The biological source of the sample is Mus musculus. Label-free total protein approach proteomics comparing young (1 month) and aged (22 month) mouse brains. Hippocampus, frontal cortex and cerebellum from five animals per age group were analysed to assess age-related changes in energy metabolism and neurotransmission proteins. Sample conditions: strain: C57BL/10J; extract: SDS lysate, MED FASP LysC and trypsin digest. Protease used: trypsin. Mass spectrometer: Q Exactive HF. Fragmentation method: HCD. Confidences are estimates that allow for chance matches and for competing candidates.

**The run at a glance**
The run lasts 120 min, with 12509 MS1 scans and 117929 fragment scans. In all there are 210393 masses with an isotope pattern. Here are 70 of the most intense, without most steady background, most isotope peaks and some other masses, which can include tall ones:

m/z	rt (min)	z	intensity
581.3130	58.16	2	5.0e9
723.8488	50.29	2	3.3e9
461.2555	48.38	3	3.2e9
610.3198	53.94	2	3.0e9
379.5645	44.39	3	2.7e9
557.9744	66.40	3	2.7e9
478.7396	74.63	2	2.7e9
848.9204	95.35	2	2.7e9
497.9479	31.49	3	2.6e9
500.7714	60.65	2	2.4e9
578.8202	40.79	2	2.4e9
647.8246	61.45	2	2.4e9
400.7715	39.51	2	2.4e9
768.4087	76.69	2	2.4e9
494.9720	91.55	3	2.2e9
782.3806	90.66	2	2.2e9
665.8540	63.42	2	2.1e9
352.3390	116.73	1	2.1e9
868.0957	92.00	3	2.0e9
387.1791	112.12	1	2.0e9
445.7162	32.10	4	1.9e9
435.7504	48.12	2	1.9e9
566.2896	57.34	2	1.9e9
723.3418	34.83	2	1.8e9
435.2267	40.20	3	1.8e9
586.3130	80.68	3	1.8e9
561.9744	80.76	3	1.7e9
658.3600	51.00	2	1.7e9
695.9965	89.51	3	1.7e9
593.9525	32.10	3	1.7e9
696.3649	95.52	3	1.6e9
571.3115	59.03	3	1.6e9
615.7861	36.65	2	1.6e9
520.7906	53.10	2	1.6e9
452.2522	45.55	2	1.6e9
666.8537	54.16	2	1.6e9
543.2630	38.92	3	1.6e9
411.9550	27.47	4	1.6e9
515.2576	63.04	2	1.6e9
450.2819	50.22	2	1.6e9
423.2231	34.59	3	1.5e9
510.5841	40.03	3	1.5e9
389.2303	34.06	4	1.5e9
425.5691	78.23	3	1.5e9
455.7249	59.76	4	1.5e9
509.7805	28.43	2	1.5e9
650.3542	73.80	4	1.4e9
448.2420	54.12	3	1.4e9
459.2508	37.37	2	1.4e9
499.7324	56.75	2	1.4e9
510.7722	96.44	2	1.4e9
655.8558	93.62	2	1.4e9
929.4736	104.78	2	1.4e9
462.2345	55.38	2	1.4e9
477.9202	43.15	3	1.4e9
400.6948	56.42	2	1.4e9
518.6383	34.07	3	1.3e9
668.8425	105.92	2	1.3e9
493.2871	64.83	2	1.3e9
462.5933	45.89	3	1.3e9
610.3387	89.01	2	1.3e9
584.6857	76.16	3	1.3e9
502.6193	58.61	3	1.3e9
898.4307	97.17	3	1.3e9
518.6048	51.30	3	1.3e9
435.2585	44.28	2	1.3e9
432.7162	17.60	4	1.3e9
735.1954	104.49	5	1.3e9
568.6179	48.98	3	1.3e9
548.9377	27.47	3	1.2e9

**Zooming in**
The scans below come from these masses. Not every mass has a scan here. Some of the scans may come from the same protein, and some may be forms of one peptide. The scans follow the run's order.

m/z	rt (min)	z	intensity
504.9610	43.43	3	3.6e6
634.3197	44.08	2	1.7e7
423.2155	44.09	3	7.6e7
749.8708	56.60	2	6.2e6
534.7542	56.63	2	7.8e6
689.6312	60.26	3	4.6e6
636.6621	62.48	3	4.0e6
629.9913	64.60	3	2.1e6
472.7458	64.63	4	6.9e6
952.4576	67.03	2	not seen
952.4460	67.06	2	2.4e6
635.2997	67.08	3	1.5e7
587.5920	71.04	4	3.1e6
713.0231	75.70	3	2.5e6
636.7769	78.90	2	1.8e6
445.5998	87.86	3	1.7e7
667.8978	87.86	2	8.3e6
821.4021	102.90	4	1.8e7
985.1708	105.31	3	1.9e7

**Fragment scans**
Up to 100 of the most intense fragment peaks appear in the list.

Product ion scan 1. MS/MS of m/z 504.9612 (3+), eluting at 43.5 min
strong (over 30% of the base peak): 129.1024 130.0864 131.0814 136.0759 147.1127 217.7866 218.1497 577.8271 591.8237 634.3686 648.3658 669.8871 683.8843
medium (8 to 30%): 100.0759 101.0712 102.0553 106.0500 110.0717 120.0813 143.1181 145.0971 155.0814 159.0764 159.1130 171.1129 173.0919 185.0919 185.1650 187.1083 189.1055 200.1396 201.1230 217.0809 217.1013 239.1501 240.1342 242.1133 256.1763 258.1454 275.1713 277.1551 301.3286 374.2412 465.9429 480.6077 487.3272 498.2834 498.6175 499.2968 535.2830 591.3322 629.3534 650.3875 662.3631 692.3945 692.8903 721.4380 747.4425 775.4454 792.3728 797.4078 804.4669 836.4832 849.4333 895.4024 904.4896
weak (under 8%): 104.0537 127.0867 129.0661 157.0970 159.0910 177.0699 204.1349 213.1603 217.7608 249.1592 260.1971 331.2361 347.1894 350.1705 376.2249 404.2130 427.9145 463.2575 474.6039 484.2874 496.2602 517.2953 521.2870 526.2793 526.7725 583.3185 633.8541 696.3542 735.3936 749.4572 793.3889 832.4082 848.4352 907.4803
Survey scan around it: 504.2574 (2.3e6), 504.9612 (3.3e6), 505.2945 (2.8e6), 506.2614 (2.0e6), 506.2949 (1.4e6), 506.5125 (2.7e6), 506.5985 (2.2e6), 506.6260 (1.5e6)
Proposed sequence: VRPIERCQSILAK (almost certain, 99%)
Fragment annotation:
| m/z | ion |
|---|---|
| 101.0712 | imm Q |
| 102.0553 | imm E |
| 129.1024 | y1-H2O |
| 130.0864 | y1-NH3 |
| 147.1127 | y1 |
| 200.1396 | y2-H2O |
| 201.1230 | y2-NH3 |
| 218.1497 | y2 |
| 239.1501 | b2-NH3 |
| 256.1763 | b2 |
| 331.2361 | y3 |
| 526.2793 | b9-H2O(2+) |
| 526.7725 | b9-NH3(2+) |
| 535.2830 | b9(2+) |
| 591.8237 | b10(2+) |
| 629.3534 | y11(2+) |
| 648.3658 | b11(2+) |
| 683.8843 | b12(2+) |

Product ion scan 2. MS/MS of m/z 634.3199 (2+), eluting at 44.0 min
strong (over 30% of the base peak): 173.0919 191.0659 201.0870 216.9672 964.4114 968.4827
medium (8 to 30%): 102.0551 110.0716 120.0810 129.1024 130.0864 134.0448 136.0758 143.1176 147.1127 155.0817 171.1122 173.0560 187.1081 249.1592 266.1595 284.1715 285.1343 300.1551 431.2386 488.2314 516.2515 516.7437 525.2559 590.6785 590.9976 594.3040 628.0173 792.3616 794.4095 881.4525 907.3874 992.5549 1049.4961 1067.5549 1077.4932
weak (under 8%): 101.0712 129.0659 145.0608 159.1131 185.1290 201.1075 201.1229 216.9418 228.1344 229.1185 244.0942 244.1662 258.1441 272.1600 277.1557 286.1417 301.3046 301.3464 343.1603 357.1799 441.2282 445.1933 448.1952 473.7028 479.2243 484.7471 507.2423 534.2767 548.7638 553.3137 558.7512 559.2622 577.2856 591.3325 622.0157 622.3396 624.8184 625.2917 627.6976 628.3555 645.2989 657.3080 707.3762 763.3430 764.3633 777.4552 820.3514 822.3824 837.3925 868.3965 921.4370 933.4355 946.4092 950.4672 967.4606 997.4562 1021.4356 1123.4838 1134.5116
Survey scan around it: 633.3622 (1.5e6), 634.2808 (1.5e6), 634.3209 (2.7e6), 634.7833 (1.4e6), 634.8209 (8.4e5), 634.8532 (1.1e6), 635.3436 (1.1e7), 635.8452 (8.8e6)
Proposed sequence: AEVSSSIYFHK (almost certain, 99%)
Fragment annotation:
| m/z | ion |
|---|---|
| 102.0551 | imm E |
| 110.0716 | imm H |
| 120.0810 | imm F |
| 129.1024 | y1-H2O |
| 130.0864 | y1-NH3 |
| 136.0758 | imm Y |
| 147.1127 | y1 |
| 173.0919 | a2 |
| 201.0870 | b2 |
| 266.1595 | y2-H2O |
| 272.1600 | a3 |
| 284.1715 | y2 |
| 300.1551 | b3 |
| 431.2386 | y3 |
| 441.2282 | y7(2+) |
| 448.1952 | YFH internal |
| 484.7471 | y8(2+) |
| 534.2767 | y9(2+) |
| 594.3040 | y4 |
| 794.4095 | y6 |
| 837.3925 | b8 |
| 881.4525 | y7 |
| 950.4672 | y8-H2O |
| 968.4827 | y8 |
| 1067.5549 | y9 |

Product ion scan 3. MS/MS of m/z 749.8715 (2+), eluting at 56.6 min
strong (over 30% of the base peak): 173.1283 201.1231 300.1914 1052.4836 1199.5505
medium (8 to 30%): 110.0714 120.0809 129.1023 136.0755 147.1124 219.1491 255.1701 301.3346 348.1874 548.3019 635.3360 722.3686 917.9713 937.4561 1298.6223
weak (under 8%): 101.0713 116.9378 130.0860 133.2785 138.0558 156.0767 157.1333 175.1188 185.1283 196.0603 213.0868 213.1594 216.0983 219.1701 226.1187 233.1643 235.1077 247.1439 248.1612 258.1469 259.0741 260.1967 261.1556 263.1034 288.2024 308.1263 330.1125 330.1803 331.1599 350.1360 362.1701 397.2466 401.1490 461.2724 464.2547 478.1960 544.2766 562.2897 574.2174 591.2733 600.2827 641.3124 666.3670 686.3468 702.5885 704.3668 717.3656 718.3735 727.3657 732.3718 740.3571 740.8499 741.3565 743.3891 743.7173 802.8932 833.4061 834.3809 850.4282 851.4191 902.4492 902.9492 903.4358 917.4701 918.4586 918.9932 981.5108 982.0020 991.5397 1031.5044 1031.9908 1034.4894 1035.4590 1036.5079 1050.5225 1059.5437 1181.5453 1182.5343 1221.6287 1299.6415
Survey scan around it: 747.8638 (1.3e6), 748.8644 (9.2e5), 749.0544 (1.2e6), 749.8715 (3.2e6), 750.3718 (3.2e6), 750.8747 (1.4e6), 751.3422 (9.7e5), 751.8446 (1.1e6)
Proposed sequence: SLVFDSQSSSISNK (almost certain, 99%)
Fragment annotation:
| m/z | ion |
|---|---|
| 101.0713 | imm Q |
| 120.0809 | imm F |
| 129.1023 | y1-H2O |
| 130.0860 | y1-NH3 |
| 147.1124 | y1 |
| 173.1283 | a2 |
| 201.1231 | b2 |
| 213.1594 | LV internal |
| 216.0983 | SQ internal |
| 219.1491 | VF-CO internal |
| 235.1077 | FD-CO internal |
| 247.1439 | VF internal |
| 261.1556 | y2 |
| 263.1034 | FD internal |
| 300.1914 | b3 |
| 330.1803 | y3-H2O |
| 331.1599 | y3-NH3 |
| 348.1874 | y3 |
| 350.1360 | FDS internal |
| 362.1701 | VFD internal |
| 461.2724 | y4 |
| 478.1960 | FDSQ internal |
| 544.2766 | b5-H2O |
| 548.3019 | y5 |
| 562.2897 | b5 |
| 591.2733 | y11-H2O(2+) |
| 600.2827 | y11(2+) |
| 635.3360 | y6 |
| 722.3686 | y7 |
| 741.3565 | p-NH3(2+) |
| 833.4061 | y8-NH3 |
| 850.4282 | y8 |
| 937.4561 | y9 |
| 1035.4590 | y10-NH3 |
| 1052.4836 | y10 |
| 1181.5453 | y11-H2O |
| 1182.5343 | y11-NH3 |
| 1199.5505 | y11 |
| 1298.6223 | y12 |

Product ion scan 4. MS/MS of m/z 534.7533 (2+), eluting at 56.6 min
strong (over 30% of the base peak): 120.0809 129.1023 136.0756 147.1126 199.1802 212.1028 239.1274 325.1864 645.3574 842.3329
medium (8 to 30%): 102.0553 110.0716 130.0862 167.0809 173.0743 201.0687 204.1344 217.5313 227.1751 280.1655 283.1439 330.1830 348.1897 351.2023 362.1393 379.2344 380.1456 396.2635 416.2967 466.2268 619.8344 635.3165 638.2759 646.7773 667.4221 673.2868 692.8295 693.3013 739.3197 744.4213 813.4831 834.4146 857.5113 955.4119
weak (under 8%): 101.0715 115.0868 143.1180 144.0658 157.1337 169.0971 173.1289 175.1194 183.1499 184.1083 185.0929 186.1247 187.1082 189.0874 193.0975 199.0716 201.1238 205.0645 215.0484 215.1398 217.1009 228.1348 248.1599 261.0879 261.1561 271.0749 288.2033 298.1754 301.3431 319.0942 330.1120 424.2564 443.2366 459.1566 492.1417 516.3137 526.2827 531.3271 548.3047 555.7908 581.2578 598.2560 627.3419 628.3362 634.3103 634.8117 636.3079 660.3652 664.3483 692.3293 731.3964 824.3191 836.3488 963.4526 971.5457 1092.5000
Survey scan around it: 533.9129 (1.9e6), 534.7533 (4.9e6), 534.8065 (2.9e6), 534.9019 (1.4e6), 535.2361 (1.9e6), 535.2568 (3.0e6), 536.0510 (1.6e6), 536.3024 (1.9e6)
Proposed sequence: LLCTGDDFGK (almost certain, 99%)
Fragment annotation:
| m/z | ion |
|---|---|
| 120.0809 | imm F |
| 129.1023 | y1-H2O |
| 130.0862 | y1-NH3 |
| 147.1126 | y1 |
| 186.1247 | y2-H2O |
| 187.1082 | y2-NH3 |
| 199.1802 | a2 |
| 204.1344 | y2 |
| 227.1751 | b2 |
| 330.1830 | b3 |
| 351.2023 | y3 |
| 466.2268 | y4 |
| 581.2578 | y5 |
| 638.2759 | y6 |
| 739.3197 | y7 |
| 824.3191 | y8-H2O |
| 842.3329 | y8 |
| 955.4119 | y9 |

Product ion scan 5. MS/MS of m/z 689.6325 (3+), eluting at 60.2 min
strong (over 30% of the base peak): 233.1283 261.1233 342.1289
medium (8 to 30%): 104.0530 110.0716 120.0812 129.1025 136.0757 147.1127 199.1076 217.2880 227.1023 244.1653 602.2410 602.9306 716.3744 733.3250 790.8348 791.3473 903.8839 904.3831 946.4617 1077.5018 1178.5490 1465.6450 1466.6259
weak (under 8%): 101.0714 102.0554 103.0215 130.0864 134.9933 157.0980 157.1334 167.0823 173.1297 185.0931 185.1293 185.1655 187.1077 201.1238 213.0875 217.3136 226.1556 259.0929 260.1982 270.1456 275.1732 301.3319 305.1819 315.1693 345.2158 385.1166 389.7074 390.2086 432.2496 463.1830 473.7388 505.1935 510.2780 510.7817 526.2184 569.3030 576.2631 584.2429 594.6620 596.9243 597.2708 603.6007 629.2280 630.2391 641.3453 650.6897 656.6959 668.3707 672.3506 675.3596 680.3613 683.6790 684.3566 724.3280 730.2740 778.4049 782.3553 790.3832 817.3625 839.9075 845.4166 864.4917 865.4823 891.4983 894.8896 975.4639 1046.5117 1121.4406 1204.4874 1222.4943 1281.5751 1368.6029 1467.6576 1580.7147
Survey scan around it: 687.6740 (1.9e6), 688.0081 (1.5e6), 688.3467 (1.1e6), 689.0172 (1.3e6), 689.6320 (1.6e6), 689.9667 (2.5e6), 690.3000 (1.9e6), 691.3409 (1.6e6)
Proposed sequence: PYPEDPSCTMTEFHSTPK (almost certain, 99%)
Fragment annotation:
| m/z | ion |
|---|---|
| 102.0554 | imm E |
| 104.0530 | imm M |
| 110.0716 | imm H |
| 120.0812 | imm F |
| 129.1025 | y1-H2O |
| 130.0864 | y1-NH3 |
| 136.0757 | imm Y |
| 147.1127 | y1 |
| 157.0980 | PS-CO internal |
| 167.0823 | PS-H2O internal |
| 185.0931 | PS internal |
| 199.1076 | TP internal |
| 213.0875 | DP internal |
| 226.1556 | y2-H2O |
| 227.1023 | PE internal |
| 233.1283 | a2 |
| 244.1653 | y2 |
| 261.1233 | b2 |
| 342.1289 | PED internal |
| 345.2158 | y3 |
| 432.2496 | y4 |
| 463.1830 | TMTE internal |
| 473.7388 | y8(2+) |
| 505.1935 | YPED internal |
| 569.3030 | y5 |
| 584.2429 | b5-H2O |
| 602.2410 | b5 |
| 602.9306 | y16(3+) |
| 629.2280 | PEDPSC internal |
| 716.3744 | y6 |
| 724.3280 | y13-H2O(2+) |
| 733.3250 | y13(2+) |
| 790.8348 | y14(2+) |
| 845.4166 | y7 |
| 894.8896 | y16-H2O(2+) |
| 903.8839 | y16(2+) |
| 904.3831 | y16(2+)+i |
| 946.4617 | y8 |
| 1077.5018 | y9 |
| 1121.4406 | b10 |
| 1178.5490 | y10 |
| 1222.4943 | b11 |
| 1281.5751 | y11 |
| 1368.6029 | y12 |
| 1465.6450 | y13 |

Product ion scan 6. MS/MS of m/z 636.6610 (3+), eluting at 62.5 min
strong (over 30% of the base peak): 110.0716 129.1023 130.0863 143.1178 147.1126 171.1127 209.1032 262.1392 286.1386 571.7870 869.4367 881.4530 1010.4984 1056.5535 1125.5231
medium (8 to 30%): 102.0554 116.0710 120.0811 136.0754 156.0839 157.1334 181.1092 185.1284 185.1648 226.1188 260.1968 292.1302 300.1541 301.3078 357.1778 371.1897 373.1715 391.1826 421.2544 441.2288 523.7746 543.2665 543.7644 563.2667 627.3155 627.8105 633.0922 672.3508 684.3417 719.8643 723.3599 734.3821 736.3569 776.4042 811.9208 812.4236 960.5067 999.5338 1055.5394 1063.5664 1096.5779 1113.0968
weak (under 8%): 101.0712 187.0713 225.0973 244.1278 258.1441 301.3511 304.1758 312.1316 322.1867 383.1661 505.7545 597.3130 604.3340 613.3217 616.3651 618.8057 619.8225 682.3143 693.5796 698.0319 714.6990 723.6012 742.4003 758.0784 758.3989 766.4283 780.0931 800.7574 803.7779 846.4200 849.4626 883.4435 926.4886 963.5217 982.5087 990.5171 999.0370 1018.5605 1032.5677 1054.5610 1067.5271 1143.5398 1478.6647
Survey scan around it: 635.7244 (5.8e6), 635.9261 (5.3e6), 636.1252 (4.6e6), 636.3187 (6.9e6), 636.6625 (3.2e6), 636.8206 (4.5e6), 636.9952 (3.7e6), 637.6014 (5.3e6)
Proposed sequence: AVDALASSHPLSSPADEIK (almost certain, 99%)
Fragment annotation:
| m/z | ion |
|---|---|
| 102.0554 | imm E |
| 110.0716 | imm H |
| 129.1023 | y1-H2O |
| 130.0863 | y1-NH3 |
| 143.1178 | a2 |
| 147.1126 | y1 |
| 171.1127 | b2 |
| 244.1278 | y4-NH3(2+) |
| 258.1441 | a3 |
| 260.1968 | y2 |
| 286.1386 | b3 |
| 300.1541 | DAL internal |
| 312.1316 | SSH internal |
| 357.1778 | b4 |
| 371.1897 | y7-H2O(2+) |
| 383.1661 | ASSH internal |
| 597.3130 | y11(2+) |
| 618.8057 | b13(2+) |
| 672.3508 | y6 |
| 684.3417 | y13(2+) |
| 719.8643 | y14(2+) |
| 776.4042 | y15(2+) |
| 811.9208 | y16(2+) |
| 812.4236 | y16(2+)+i |
| 846.4200 | y8 |
| 869.4367 | y17(2+) |
| 1056.5535 | y10 |

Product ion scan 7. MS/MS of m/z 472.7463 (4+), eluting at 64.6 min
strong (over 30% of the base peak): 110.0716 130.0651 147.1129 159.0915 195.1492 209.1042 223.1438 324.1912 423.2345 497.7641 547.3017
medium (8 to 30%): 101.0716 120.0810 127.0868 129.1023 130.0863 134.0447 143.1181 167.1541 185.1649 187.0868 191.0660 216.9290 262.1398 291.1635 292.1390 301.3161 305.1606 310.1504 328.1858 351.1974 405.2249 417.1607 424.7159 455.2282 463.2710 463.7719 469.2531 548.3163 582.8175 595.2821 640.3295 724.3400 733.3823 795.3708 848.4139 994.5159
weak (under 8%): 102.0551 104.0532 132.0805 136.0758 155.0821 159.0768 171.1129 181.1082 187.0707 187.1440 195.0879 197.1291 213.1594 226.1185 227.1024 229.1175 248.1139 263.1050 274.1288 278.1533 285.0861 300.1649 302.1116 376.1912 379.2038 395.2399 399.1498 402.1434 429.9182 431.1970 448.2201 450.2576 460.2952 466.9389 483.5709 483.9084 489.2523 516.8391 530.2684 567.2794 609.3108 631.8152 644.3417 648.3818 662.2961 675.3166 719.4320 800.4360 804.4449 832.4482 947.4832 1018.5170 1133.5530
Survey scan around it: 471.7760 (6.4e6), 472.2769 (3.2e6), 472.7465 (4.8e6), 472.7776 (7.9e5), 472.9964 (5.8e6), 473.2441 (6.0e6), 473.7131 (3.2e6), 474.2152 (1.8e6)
Proposed sequence: HATLWDAVGHRPVWDK (almost certain, 99%)
Fragment annotation:
| m/z | ion |
|---|---|
| 110.0716 | imm H |
| 129.1023 | y1-H2O |
| 130.0863 | y1-NH3 |
| 143.1181 | AV-CO internal |
| 147.1129 | y1 |
| 159.0768 | DA-CO internal |
| 159.0915 | imm W |
| 171.1129 | AV internal |
| 181.1082 | a2 |
| 187.0707 | DA internal |
| 195.0879 | GH internal |
| 197.1291 | PV internal |
| 209.1042 | b2 |
| 262.1398 | y2 |
| 292.1390 | b3-H2O |
| 302.1116 | WD internal |
| 305.1606 | b5(2+) |
| 310.1504 | b3 |
| 395.2399 | a4 |
| 405.2249 | b4-H2O |
| 423.2345 | b4 |
| 431.1970 | y3-NH3 |
| 448.2201 | y3 |
| 450.2576 | VGHR internal |
| 469.2531 | y7(2+) |
| 489.2523 | y12(3+) |
| 497.7641 | y8(2+) |
| 530.2684 | y4-NH3 |
| 547.3017 | y9(2+) |
| 582.8175 | y10(2+) |
| 609.3108 | b5 |
| 631.8152 | y11-NH3(2+) |
| 640.3295 | y11(2+) |
| 644.3417 | y5 |
| 724.3400 | b6 |
| 795.3708 | b7 |
| 800.4360 | y6 |
| 994.5159 | y8 |

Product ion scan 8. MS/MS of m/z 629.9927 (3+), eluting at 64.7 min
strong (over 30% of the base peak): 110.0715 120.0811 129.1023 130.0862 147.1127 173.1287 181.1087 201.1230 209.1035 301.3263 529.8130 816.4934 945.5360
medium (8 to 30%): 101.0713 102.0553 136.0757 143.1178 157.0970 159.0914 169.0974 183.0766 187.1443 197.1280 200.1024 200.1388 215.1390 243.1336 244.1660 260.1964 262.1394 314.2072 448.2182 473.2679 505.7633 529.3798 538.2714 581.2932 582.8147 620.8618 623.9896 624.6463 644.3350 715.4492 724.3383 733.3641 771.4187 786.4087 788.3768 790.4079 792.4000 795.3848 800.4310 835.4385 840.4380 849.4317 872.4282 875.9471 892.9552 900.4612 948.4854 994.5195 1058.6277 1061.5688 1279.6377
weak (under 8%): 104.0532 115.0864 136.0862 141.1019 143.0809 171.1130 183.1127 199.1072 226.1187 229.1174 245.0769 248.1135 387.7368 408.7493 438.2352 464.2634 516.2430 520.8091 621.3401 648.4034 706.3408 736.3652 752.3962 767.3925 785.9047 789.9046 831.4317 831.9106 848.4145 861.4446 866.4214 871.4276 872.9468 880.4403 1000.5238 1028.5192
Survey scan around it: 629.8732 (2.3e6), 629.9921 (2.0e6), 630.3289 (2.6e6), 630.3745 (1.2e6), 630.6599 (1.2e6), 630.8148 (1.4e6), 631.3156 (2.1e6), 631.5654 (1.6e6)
Same neutral mass as scan 7, at another charge and at about the same time. The peaks in common include that scan's b7, y1, y2, y3, y5, y6, y8 and y10(2+).
Proposed sequence: HATLWDAVGHRPVWDK (almost certain, 99%)
Fragment annotation:
| m/z | ion |
|---|---|
| 110.0715 | imm H |
| 129.1023 | y1-H2O |
| 130.0862 | y1-NH3 |
| 147.1127 | y1 |
| 159.0914 | imm W |
| 181.1087 | a2 |
| 209.1035 | b2 |
| 262.1394 | y2 |
| 448.2182 | y3 |
| 516.2430 | TLWD internal |
| 582.8147 | y10(2+) |
| 623.9896 | p-H2O(3+) |
| 644.3350 | y5 |
| 706.3408 | b6-H2O |
| 724.3383 | b6 |
| 733.3641 | y12(2+) |
| 789.9046 | y13(2+) |
| 790.4079 | y13(2+)+i |
| 795.3848 | b7 |
| 800.4310 | y6 |
| 831.4317 | y14-H2O(2+) |
| 831.9106 | y14-NH3(2+) |
| 840.4380 | y14(2+) |
| 871.4276 | b15(2+) |
| 875.9471 | y15(2+) |
| 994.5195 | y8 |
| 1279.6377 | y11 |

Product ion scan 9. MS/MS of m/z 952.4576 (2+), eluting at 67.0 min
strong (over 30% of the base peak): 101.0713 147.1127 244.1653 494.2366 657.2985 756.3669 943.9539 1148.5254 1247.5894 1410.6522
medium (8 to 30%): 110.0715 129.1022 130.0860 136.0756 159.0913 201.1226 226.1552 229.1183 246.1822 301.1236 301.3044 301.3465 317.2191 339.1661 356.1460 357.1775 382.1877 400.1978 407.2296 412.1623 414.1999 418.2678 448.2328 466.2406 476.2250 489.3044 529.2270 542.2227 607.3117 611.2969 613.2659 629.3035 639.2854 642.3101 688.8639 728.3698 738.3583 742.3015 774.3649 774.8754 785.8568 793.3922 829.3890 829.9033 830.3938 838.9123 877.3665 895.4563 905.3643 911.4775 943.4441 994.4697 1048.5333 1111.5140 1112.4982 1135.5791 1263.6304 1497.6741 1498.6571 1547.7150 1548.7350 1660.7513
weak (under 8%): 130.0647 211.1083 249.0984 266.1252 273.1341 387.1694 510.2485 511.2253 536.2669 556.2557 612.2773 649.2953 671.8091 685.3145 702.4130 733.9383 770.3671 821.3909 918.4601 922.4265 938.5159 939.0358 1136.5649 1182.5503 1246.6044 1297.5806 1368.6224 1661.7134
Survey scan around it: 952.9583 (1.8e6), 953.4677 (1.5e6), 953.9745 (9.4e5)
Proposed sequence: EVQHYVPEEWAEYPK (highly likely, 90%)
Fragment annotation:
| m/z | ion |
|---|---|
| 101.0713 | imm Q |
| 110.0715 | imm H |
| 129.1022 | y1-H2O |
| 130.0860 | y1-NH3 |
| 136.0756 | imm Y |
| 147.1127 | y1 |
| 159.0913 | imm W |
| 201.1226 | a2 |
| 211.1083 | b2-H2O |
| 226.1552 | y2-H2O |
| 229.1183 | b2 |
| 244.1653 | y2 |
| 266.1252 | QH internal |
| 339.1661 | b3-H2O |
| 356.1460 | PEE internal |
| 357.1775 | b3 |
| 400.1978 | HYV internal |
| 407.2296 | y3 |
| 466.2406 | a4 |
| 476.2250 | b4-H2O |
| 494.2366 | b4 |
| 536.2669 | y4 |
| 542.2227 | PEEW internal |
| 556.2557 | b9(2+) |
| 607.3117 | y5 |
| 613.2659 | PEEWA internal |
| 629.3035 | a5 |
| 639.2854 | b5-H2O |
| 649.2953 | b10(2+) |
| 657.2985 | b5 |
| 728.3698 | a6 |
| 738.3583 | b6-H2O |
| 742.3015 | PEEWAE internal |
| 756.3669 | b6 |
| 774.3649 | y12(2+) |
| 793.3922 | y6 |
| 829.3890 | y13-H2O(2+) |
| 922.4265 | y7 |
| 943.4441 | p-H2O(2+) |
| 943.9539 | p-H2O(2+)+i |
| 1111.5140 | b9 |
| 1148.5254 | y9 |
| 1247.5894 | y10 |
| 1297.5806 | b10 |
| 1368.6224 | b11 |
| 1410.6522 | y11 |
| 1497.6741 | b12 |
| 1547.7150 | y12 |
| 1660.7513 | b13 |

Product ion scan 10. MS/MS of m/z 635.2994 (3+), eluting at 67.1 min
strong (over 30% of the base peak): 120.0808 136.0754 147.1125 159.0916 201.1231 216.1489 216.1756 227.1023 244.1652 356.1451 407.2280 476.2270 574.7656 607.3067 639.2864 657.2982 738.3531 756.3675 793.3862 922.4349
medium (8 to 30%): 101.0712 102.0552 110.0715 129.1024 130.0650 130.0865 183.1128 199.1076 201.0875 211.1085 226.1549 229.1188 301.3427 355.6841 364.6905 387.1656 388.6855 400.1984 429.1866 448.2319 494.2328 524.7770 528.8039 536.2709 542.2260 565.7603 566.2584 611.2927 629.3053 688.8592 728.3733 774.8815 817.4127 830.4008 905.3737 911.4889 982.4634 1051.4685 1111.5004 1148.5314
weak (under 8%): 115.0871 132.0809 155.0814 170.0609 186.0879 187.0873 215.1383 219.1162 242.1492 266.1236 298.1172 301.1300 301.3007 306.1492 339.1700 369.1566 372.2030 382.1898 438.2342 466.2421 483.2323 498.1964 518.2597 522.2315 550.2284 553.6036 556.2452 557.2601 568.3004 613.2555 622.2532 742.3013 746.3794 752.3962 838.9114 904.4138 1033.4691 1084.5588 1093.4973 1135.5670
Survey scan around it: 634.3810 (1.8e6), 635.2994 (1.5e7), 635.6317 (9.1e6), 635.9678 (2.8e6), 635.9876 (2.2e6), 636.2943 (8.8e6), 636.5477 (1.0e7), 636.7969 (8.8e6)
Same neutral mass as scan 9, in a different charge state and at about the same time. Recurring here: that scan's y1, y2, y3, y4, y5, y6, y7 and y9.
Proposed sequence: EVQHYVPEEWAEYPK (almost certain, 99%)
Fragment annotation:
| m/z | ion |
|---|---|
| 101.0712 | imm Q |
| 102.0552 | a1 |
| 110.0715 | imm H |
| 129.1024 | y1-H2O |
| 130.0865 | y1-NH3 |
| 136.0754 | imm Y |
| 147.1125 | y1 |
| 159.0916 | imm W |
| 199.1076 | PE-CO internal |
| 201.0875 | AE internal |
| 201.1231 | a2 |
| 211.1085 | b2-H2O |
| 226.1549 | y2-H2O |
| 227.1023 | PE internal |
| 229.1188 | b2 |
| 244.1652 | y2 |
| 266.1236 | QH internal |
| 301.1300 | HY internal |
| 339.1700 | b3-H2O |
| 356.1451 | PEE internal |
| 369.1566 | EWA-H2O internal |
| 387.1656 | EWA internal |
| 388.6855 | y6-NH3(2+) |
| 400.1984 | HYV internal |
| 407.2280 | y3 |
| 429.1866 | QHY internal |
| 466.2421 | a4 |
| 476.2270 | b4-H2O |
| 494.2328 | b4 |
| 518.2597 | y4-H2O |
| 536.2709 | y4 |
| 542.2260 | PEEW internal |
| 550.2284 | WAEY internal |
| 565.7603 | y9-H2O(2+) |
| 566.2584 | y9-NH3(2+) |
| 574.7656 | y9(2+) |
| 607.3067 | y5 |
| 629.3053 | a5 |
| 639.2864 | b5-H2O |
| 657.2982 | b5 |
| 728.3733 | a6 |
| 738.3531 | b6-H2O |
| 742.3013 | PEEWAE internal |
| 756.3675 | b6 |
| 793.3862 | y6 |
| 904.4138 | y7-H2O |
| 922.4349 | y7 |
| 982.4634 | b8 |
| 1033.4691 | y8-H2O |
| 1051.4685 | y8 |
| 1093.4973 | b9-H2O |
| 1111.5004 | b9 |
| 1148.5314 | y9 |

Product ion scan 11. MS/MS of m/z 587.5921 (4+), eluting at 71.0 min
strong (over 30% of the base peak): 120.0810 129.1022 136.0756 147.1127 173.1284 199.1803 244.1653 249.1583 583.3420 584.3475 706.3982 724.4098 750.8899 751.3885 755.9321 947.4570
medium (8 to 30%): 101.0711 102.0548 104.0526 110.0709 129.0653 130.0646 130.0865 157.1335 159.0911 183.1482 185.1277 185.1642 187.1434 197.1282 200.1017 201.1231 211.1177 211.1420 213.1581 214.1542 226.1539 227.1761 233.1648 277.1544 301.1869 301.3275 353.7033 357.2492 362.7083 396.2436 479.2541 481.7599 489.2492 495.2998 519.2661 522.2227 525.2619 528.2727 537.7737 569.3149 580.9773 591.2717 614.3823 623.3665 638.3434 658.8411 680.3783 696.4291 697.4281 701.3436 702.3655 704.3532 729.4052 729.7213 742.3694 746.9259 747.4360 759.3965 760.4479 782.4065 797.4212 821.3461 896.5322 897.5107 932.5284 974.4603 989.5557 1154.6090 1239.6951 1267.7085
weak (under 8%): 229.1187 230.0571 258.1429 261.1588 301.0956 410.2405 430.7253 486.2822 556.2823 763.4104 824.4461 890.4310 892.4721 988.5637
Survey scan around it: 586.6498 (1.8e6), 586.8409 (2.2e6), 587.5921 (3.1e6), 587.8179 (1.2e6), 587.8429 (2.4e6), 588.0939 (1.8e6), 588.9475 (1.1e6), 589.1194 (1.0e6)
Proposed sequence: ARPLGQTLPLRTTVNN(deam)GTVLPK (highly likely, 85%)
Fragment annotation:
| m/z | ion |
|---|---|
| 101.0711 | imm Q |
| 129.1022 | y1-H2O |
| 130.0865 | y1-NH3 |
| 147.1127 | y1 |
| 211.1177 | b2-NH3 |
| 226.1539 | y2-H2O |
| 244.1653 | y2 |
| 258.1429 | GTV internal |
| 353.7033 | b7-H2O(2+) |
| 357.2492 | y3 |
| 362.7083 | b7(2+) |
| 410.2405 | b8-H2O(2+) |
| 495.2998 | b5 |
| 614.3823 | y6 |
| 623.3665 | b6 |
| 706.3982 | b7-H2O |
| 724.4098 | b7 |
| 746.9259 | y14-H2O(2+) |
| 755.9321 | y14(2+) |

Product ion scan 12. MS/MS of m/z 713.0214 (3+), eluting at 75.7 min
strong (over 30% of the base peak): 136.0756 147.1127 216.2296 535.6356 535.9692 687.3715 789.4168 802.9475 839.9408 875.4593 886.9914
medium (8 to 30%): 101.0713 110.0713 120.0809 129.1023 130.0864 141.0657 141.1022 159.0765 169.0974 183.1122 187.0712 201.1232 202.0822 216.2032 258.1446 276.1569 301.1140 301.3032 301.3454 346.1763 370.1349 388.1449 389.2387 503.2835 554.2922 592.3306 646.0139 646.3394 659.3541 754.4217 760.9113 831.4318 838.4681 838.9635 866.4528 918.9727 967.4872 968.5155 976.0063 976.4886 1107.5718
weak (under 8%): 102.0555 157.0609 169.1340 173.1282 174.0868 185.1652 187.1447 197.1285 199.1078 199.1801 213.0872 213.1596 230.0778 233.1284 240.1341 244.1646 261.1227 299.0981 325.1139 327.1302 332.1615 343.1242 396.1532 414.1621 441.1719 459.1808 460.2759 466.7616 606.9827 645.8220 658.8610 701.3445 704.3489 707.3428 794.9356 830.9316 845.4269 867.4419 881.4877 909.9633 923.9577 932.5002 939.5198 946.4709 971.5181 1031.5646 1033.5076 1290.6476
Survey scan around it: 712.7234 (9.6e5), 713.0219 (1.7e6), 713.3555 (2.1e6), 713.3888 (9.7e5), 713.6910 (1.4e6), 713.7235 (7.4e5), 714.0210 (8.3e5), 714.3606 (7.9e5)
Proposed sequence: ADNSATGFGTGTRALEQALEK (almost certain, 99%)
Fragment annotation:
| m/z | ion |
|---|---|
| 101.0713 | imm Q |
| 102.0555 | imm E |
| 120.0809 | imm F |
| 129.1023 | y1-H2O |
| 130.0864 | y1-NH3 |
| 147.1127 | y1 |
| 159.0765 | a2 |
| 187.0712 | b2 |
| 258.1446 | y2-H2O |
| 276.1569 | y2 |
| 301.1140 | b3 |
| 370.1349 | b4-H2O |
| 388.1449 | b4 |
| 389.2387 | y3 |
| 441.1719 | b5-H2O |
| 459.1808 | b5 |
| 460.2759 | y4 |
| 658.8610 | y12(2+) |
| 687.3715 | y13(2+) |
| 707.3428 | p-NH3(3+) |
| 760.9113 | y14(2+) |
| 789.4168 | y15(2+) |
| 830.9316 | y16-H2O(2+) |
| 831.4318 | y16-NH3(2+) |
| 839.9408 | y16(2+) |
| 866.4528 | y17-H2O(2+) |
| 875.4593 | y17(2+) |
| 909.9633 | y18-H2O(2+) |
| 918.9727 | y18(2+) |
| 967.4872 | y19-NH3(2+) |
| 1033.5076 | y20(2+) |

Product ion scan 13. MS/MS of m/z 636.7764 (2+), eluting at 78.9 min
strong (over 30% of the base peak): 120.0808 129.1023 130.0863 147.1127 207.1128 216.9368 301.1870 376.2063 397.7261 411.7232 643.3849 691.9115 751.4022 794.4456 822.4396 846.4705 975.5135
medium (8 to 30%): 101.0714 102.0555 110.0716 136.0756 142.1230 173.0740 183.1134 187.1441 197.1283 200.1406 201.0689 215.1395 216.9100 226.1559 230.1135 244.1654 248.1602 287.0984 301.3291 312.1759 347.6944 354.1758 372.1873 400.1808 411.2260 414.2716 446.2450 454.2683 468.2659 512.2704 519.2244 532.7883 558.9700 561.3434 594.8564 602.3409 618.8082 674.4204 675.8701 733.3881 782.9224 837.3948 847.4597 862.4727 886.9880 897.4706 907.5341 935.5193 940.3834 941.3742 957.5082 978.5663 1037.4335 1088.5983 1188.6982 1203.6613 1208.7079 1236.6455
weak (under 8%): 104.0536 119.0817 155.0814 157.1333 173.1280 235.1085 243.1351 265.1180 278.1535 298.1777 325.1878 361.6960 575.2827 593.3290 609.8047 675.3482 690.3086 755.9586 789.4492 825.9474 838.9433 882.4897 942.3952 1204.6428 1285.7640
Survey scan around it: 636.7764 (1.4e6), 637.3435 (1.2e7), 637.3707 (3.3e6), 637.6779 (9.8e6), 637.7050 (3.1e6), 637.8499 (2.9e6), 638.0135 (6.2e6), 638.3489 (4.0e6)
Proposed sequence: SFPCFDEPAMK isolated at M+1 (almost certain, 98%)
Fragment annotation:
| m/z | ion |
|---|---|
| 102.0555 | imm E |
| 104.0536 | imm M |
| 120.0808 | imm F |
| 129.1023 | y1-H2O |
| 130.0863 | y1-NH3 |
| 147.1127 | y1 |
| 207.1128 | a2 |
| 235.1085 | b2 |
| 278.1535 | y2 |
| 446.2450 | y4 |
| 519.2244 | y9(2+) |
| 575.2827 | y5 |
| 690.3086 | y6 |
| 837.3948 | y7 |
| 940.3834 | y8 |
| 1037.4335 | y9 |

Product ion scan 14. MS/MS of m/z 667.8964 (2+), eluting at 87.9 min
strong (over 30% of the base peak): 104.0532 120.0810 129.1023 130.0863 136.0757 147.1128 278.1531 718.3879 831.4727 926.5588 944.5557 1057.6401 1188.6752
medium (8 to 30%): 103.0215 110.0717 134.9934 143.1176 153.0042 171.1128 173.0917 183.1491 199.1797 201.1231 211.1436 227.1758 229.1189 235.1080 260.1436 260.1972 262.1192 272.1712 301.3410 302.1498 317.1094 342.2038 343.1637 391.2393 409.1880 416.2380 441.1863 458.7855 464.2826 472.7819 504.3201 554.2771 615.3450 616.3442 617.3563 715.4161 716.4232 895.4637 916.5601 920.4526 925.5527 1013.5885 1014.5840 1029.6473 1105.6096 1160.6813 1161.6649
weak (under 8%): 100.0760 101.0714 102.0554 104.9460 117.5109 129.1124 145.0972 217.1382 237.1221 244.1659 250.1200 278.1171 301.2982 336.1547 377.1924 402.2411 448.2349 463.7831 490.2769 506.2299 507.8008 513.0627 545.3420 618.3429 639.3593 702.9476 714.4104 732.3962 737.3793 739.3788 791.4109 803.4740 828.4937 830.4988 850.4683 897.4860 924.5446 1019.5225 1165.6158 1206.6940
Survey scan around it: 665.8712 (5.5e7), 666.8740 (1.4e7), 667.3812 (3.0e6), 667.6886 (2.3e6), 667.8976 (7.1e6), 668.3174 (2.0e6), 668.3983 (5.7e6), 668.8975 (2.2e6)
Proposed sequence: YGRIVEILLMK (almost certain, 99%)
Fragment annotation:
| m/z | ion |
|---|---|
| 102.0554 | imm E |
| 104.0532 | imm M |
| 129.1023 | y1-H2O |
| 129.1124 | imm R |
| 130.0863 | y1-NH3 |
| 136.0757 | imm Y |
| 147.1128 | y1 |
| 199.1797 | IL-CO internal |
| 201.1231 | VE-CO internal |
| 227.1758 | IL internal |
| 229.1189 | VE internal |
| 260.1436 | y2-H2O |
| 278.1531 | y2 |
| 342.2038 | IVE internal |
| 377.1924 | b3 |
| 391.2393 | y3 |
| 416.2380 | b7(2+) |
| 472.7819 | b8(2+) |
| 490.2769 | b4 |
| 504.3201 | y4 |
| 718.3879 | b6 |
| 803.4740 | a7 |
| 828.4937 | y7-NH3 |
| 831.4727 | b7 |
| 916.5601 | a8 |
| 944.5557 | b8 |
| 1029.6473 | a9 |
| 1057.6401 | b9 |
| 1160.6813 | a10 |
| 1188.6752 | b10 |

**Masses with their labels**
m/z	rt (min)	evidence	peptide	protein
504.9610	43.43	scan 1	VRPIERCQSILAK	Gpr37l1
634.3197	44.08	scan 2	AEVSSSIYFHK	Gpr37l1
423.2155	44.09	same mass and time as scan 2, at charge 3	AEVSSSIYFHK	Gpr37l1
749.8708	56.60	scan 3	SLVFDSQSSSISNK	Anpep
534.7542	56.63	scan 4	LLCTGDDFGK	Eml1
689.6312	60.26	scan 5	PYPEDPSCTMTEFHSTPK	Anpep
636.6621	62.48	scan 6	AVDALASSHPLSSPADEIK	Anpep
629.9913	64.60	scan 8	HATLWDAVGHRPVWDK	Eml1
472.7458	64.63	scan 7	HATLWDAVGHRPVWDK	Eml1
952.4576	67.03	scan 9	EVQHYVPEEWAEYPK	Gpr37l1
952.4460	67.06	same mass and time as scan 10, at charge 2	EVQHYVPEEWAEYPK	Gpr37l1
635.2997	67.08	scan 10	EVQHYVPEEWAEYPK	Gpr37l1
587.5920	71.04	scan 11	ARPLGQTLPLRTTVNN(deam)GTVLPK	Eml1
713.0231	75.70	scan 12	ADNSATGFGTGTRALEQALEK	Anpep
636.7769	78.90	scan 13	SFPCFDEPAMK isolated at M+1	Anpep
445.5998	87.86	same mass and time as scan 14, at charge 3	YGRIVEILLMK	Rbmxl1
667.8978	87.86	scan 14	YGRIVEILLMK	Rbmxl1
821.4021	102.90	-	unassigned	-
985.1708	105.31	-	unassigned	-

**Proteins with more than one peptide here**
- Scans 1, 2, 9 and 10: 3 peptides of G-protein coupled receptor 37-like 1 (Gpr37l1, Q99JG2). These scans cover residues 55-69, 239-251 and 457-467 of its 481 residues.
- Scans 3, 5, 6, 12 and 13: 5 peptides of Aminopeptidase N (Anpep, P97449). These scans cover residues 220-230, 256-273, 365-378, 444-462 and 922-942 of its 966 residues.
- Scans 4, 7, 8 and 11: 3 peptides of Echinoderm microtubule-associated protein-like 1 (Eml1, Q05BC3). These scans cover residues 84-105, 565-580 and 752-761 of its 814 residues.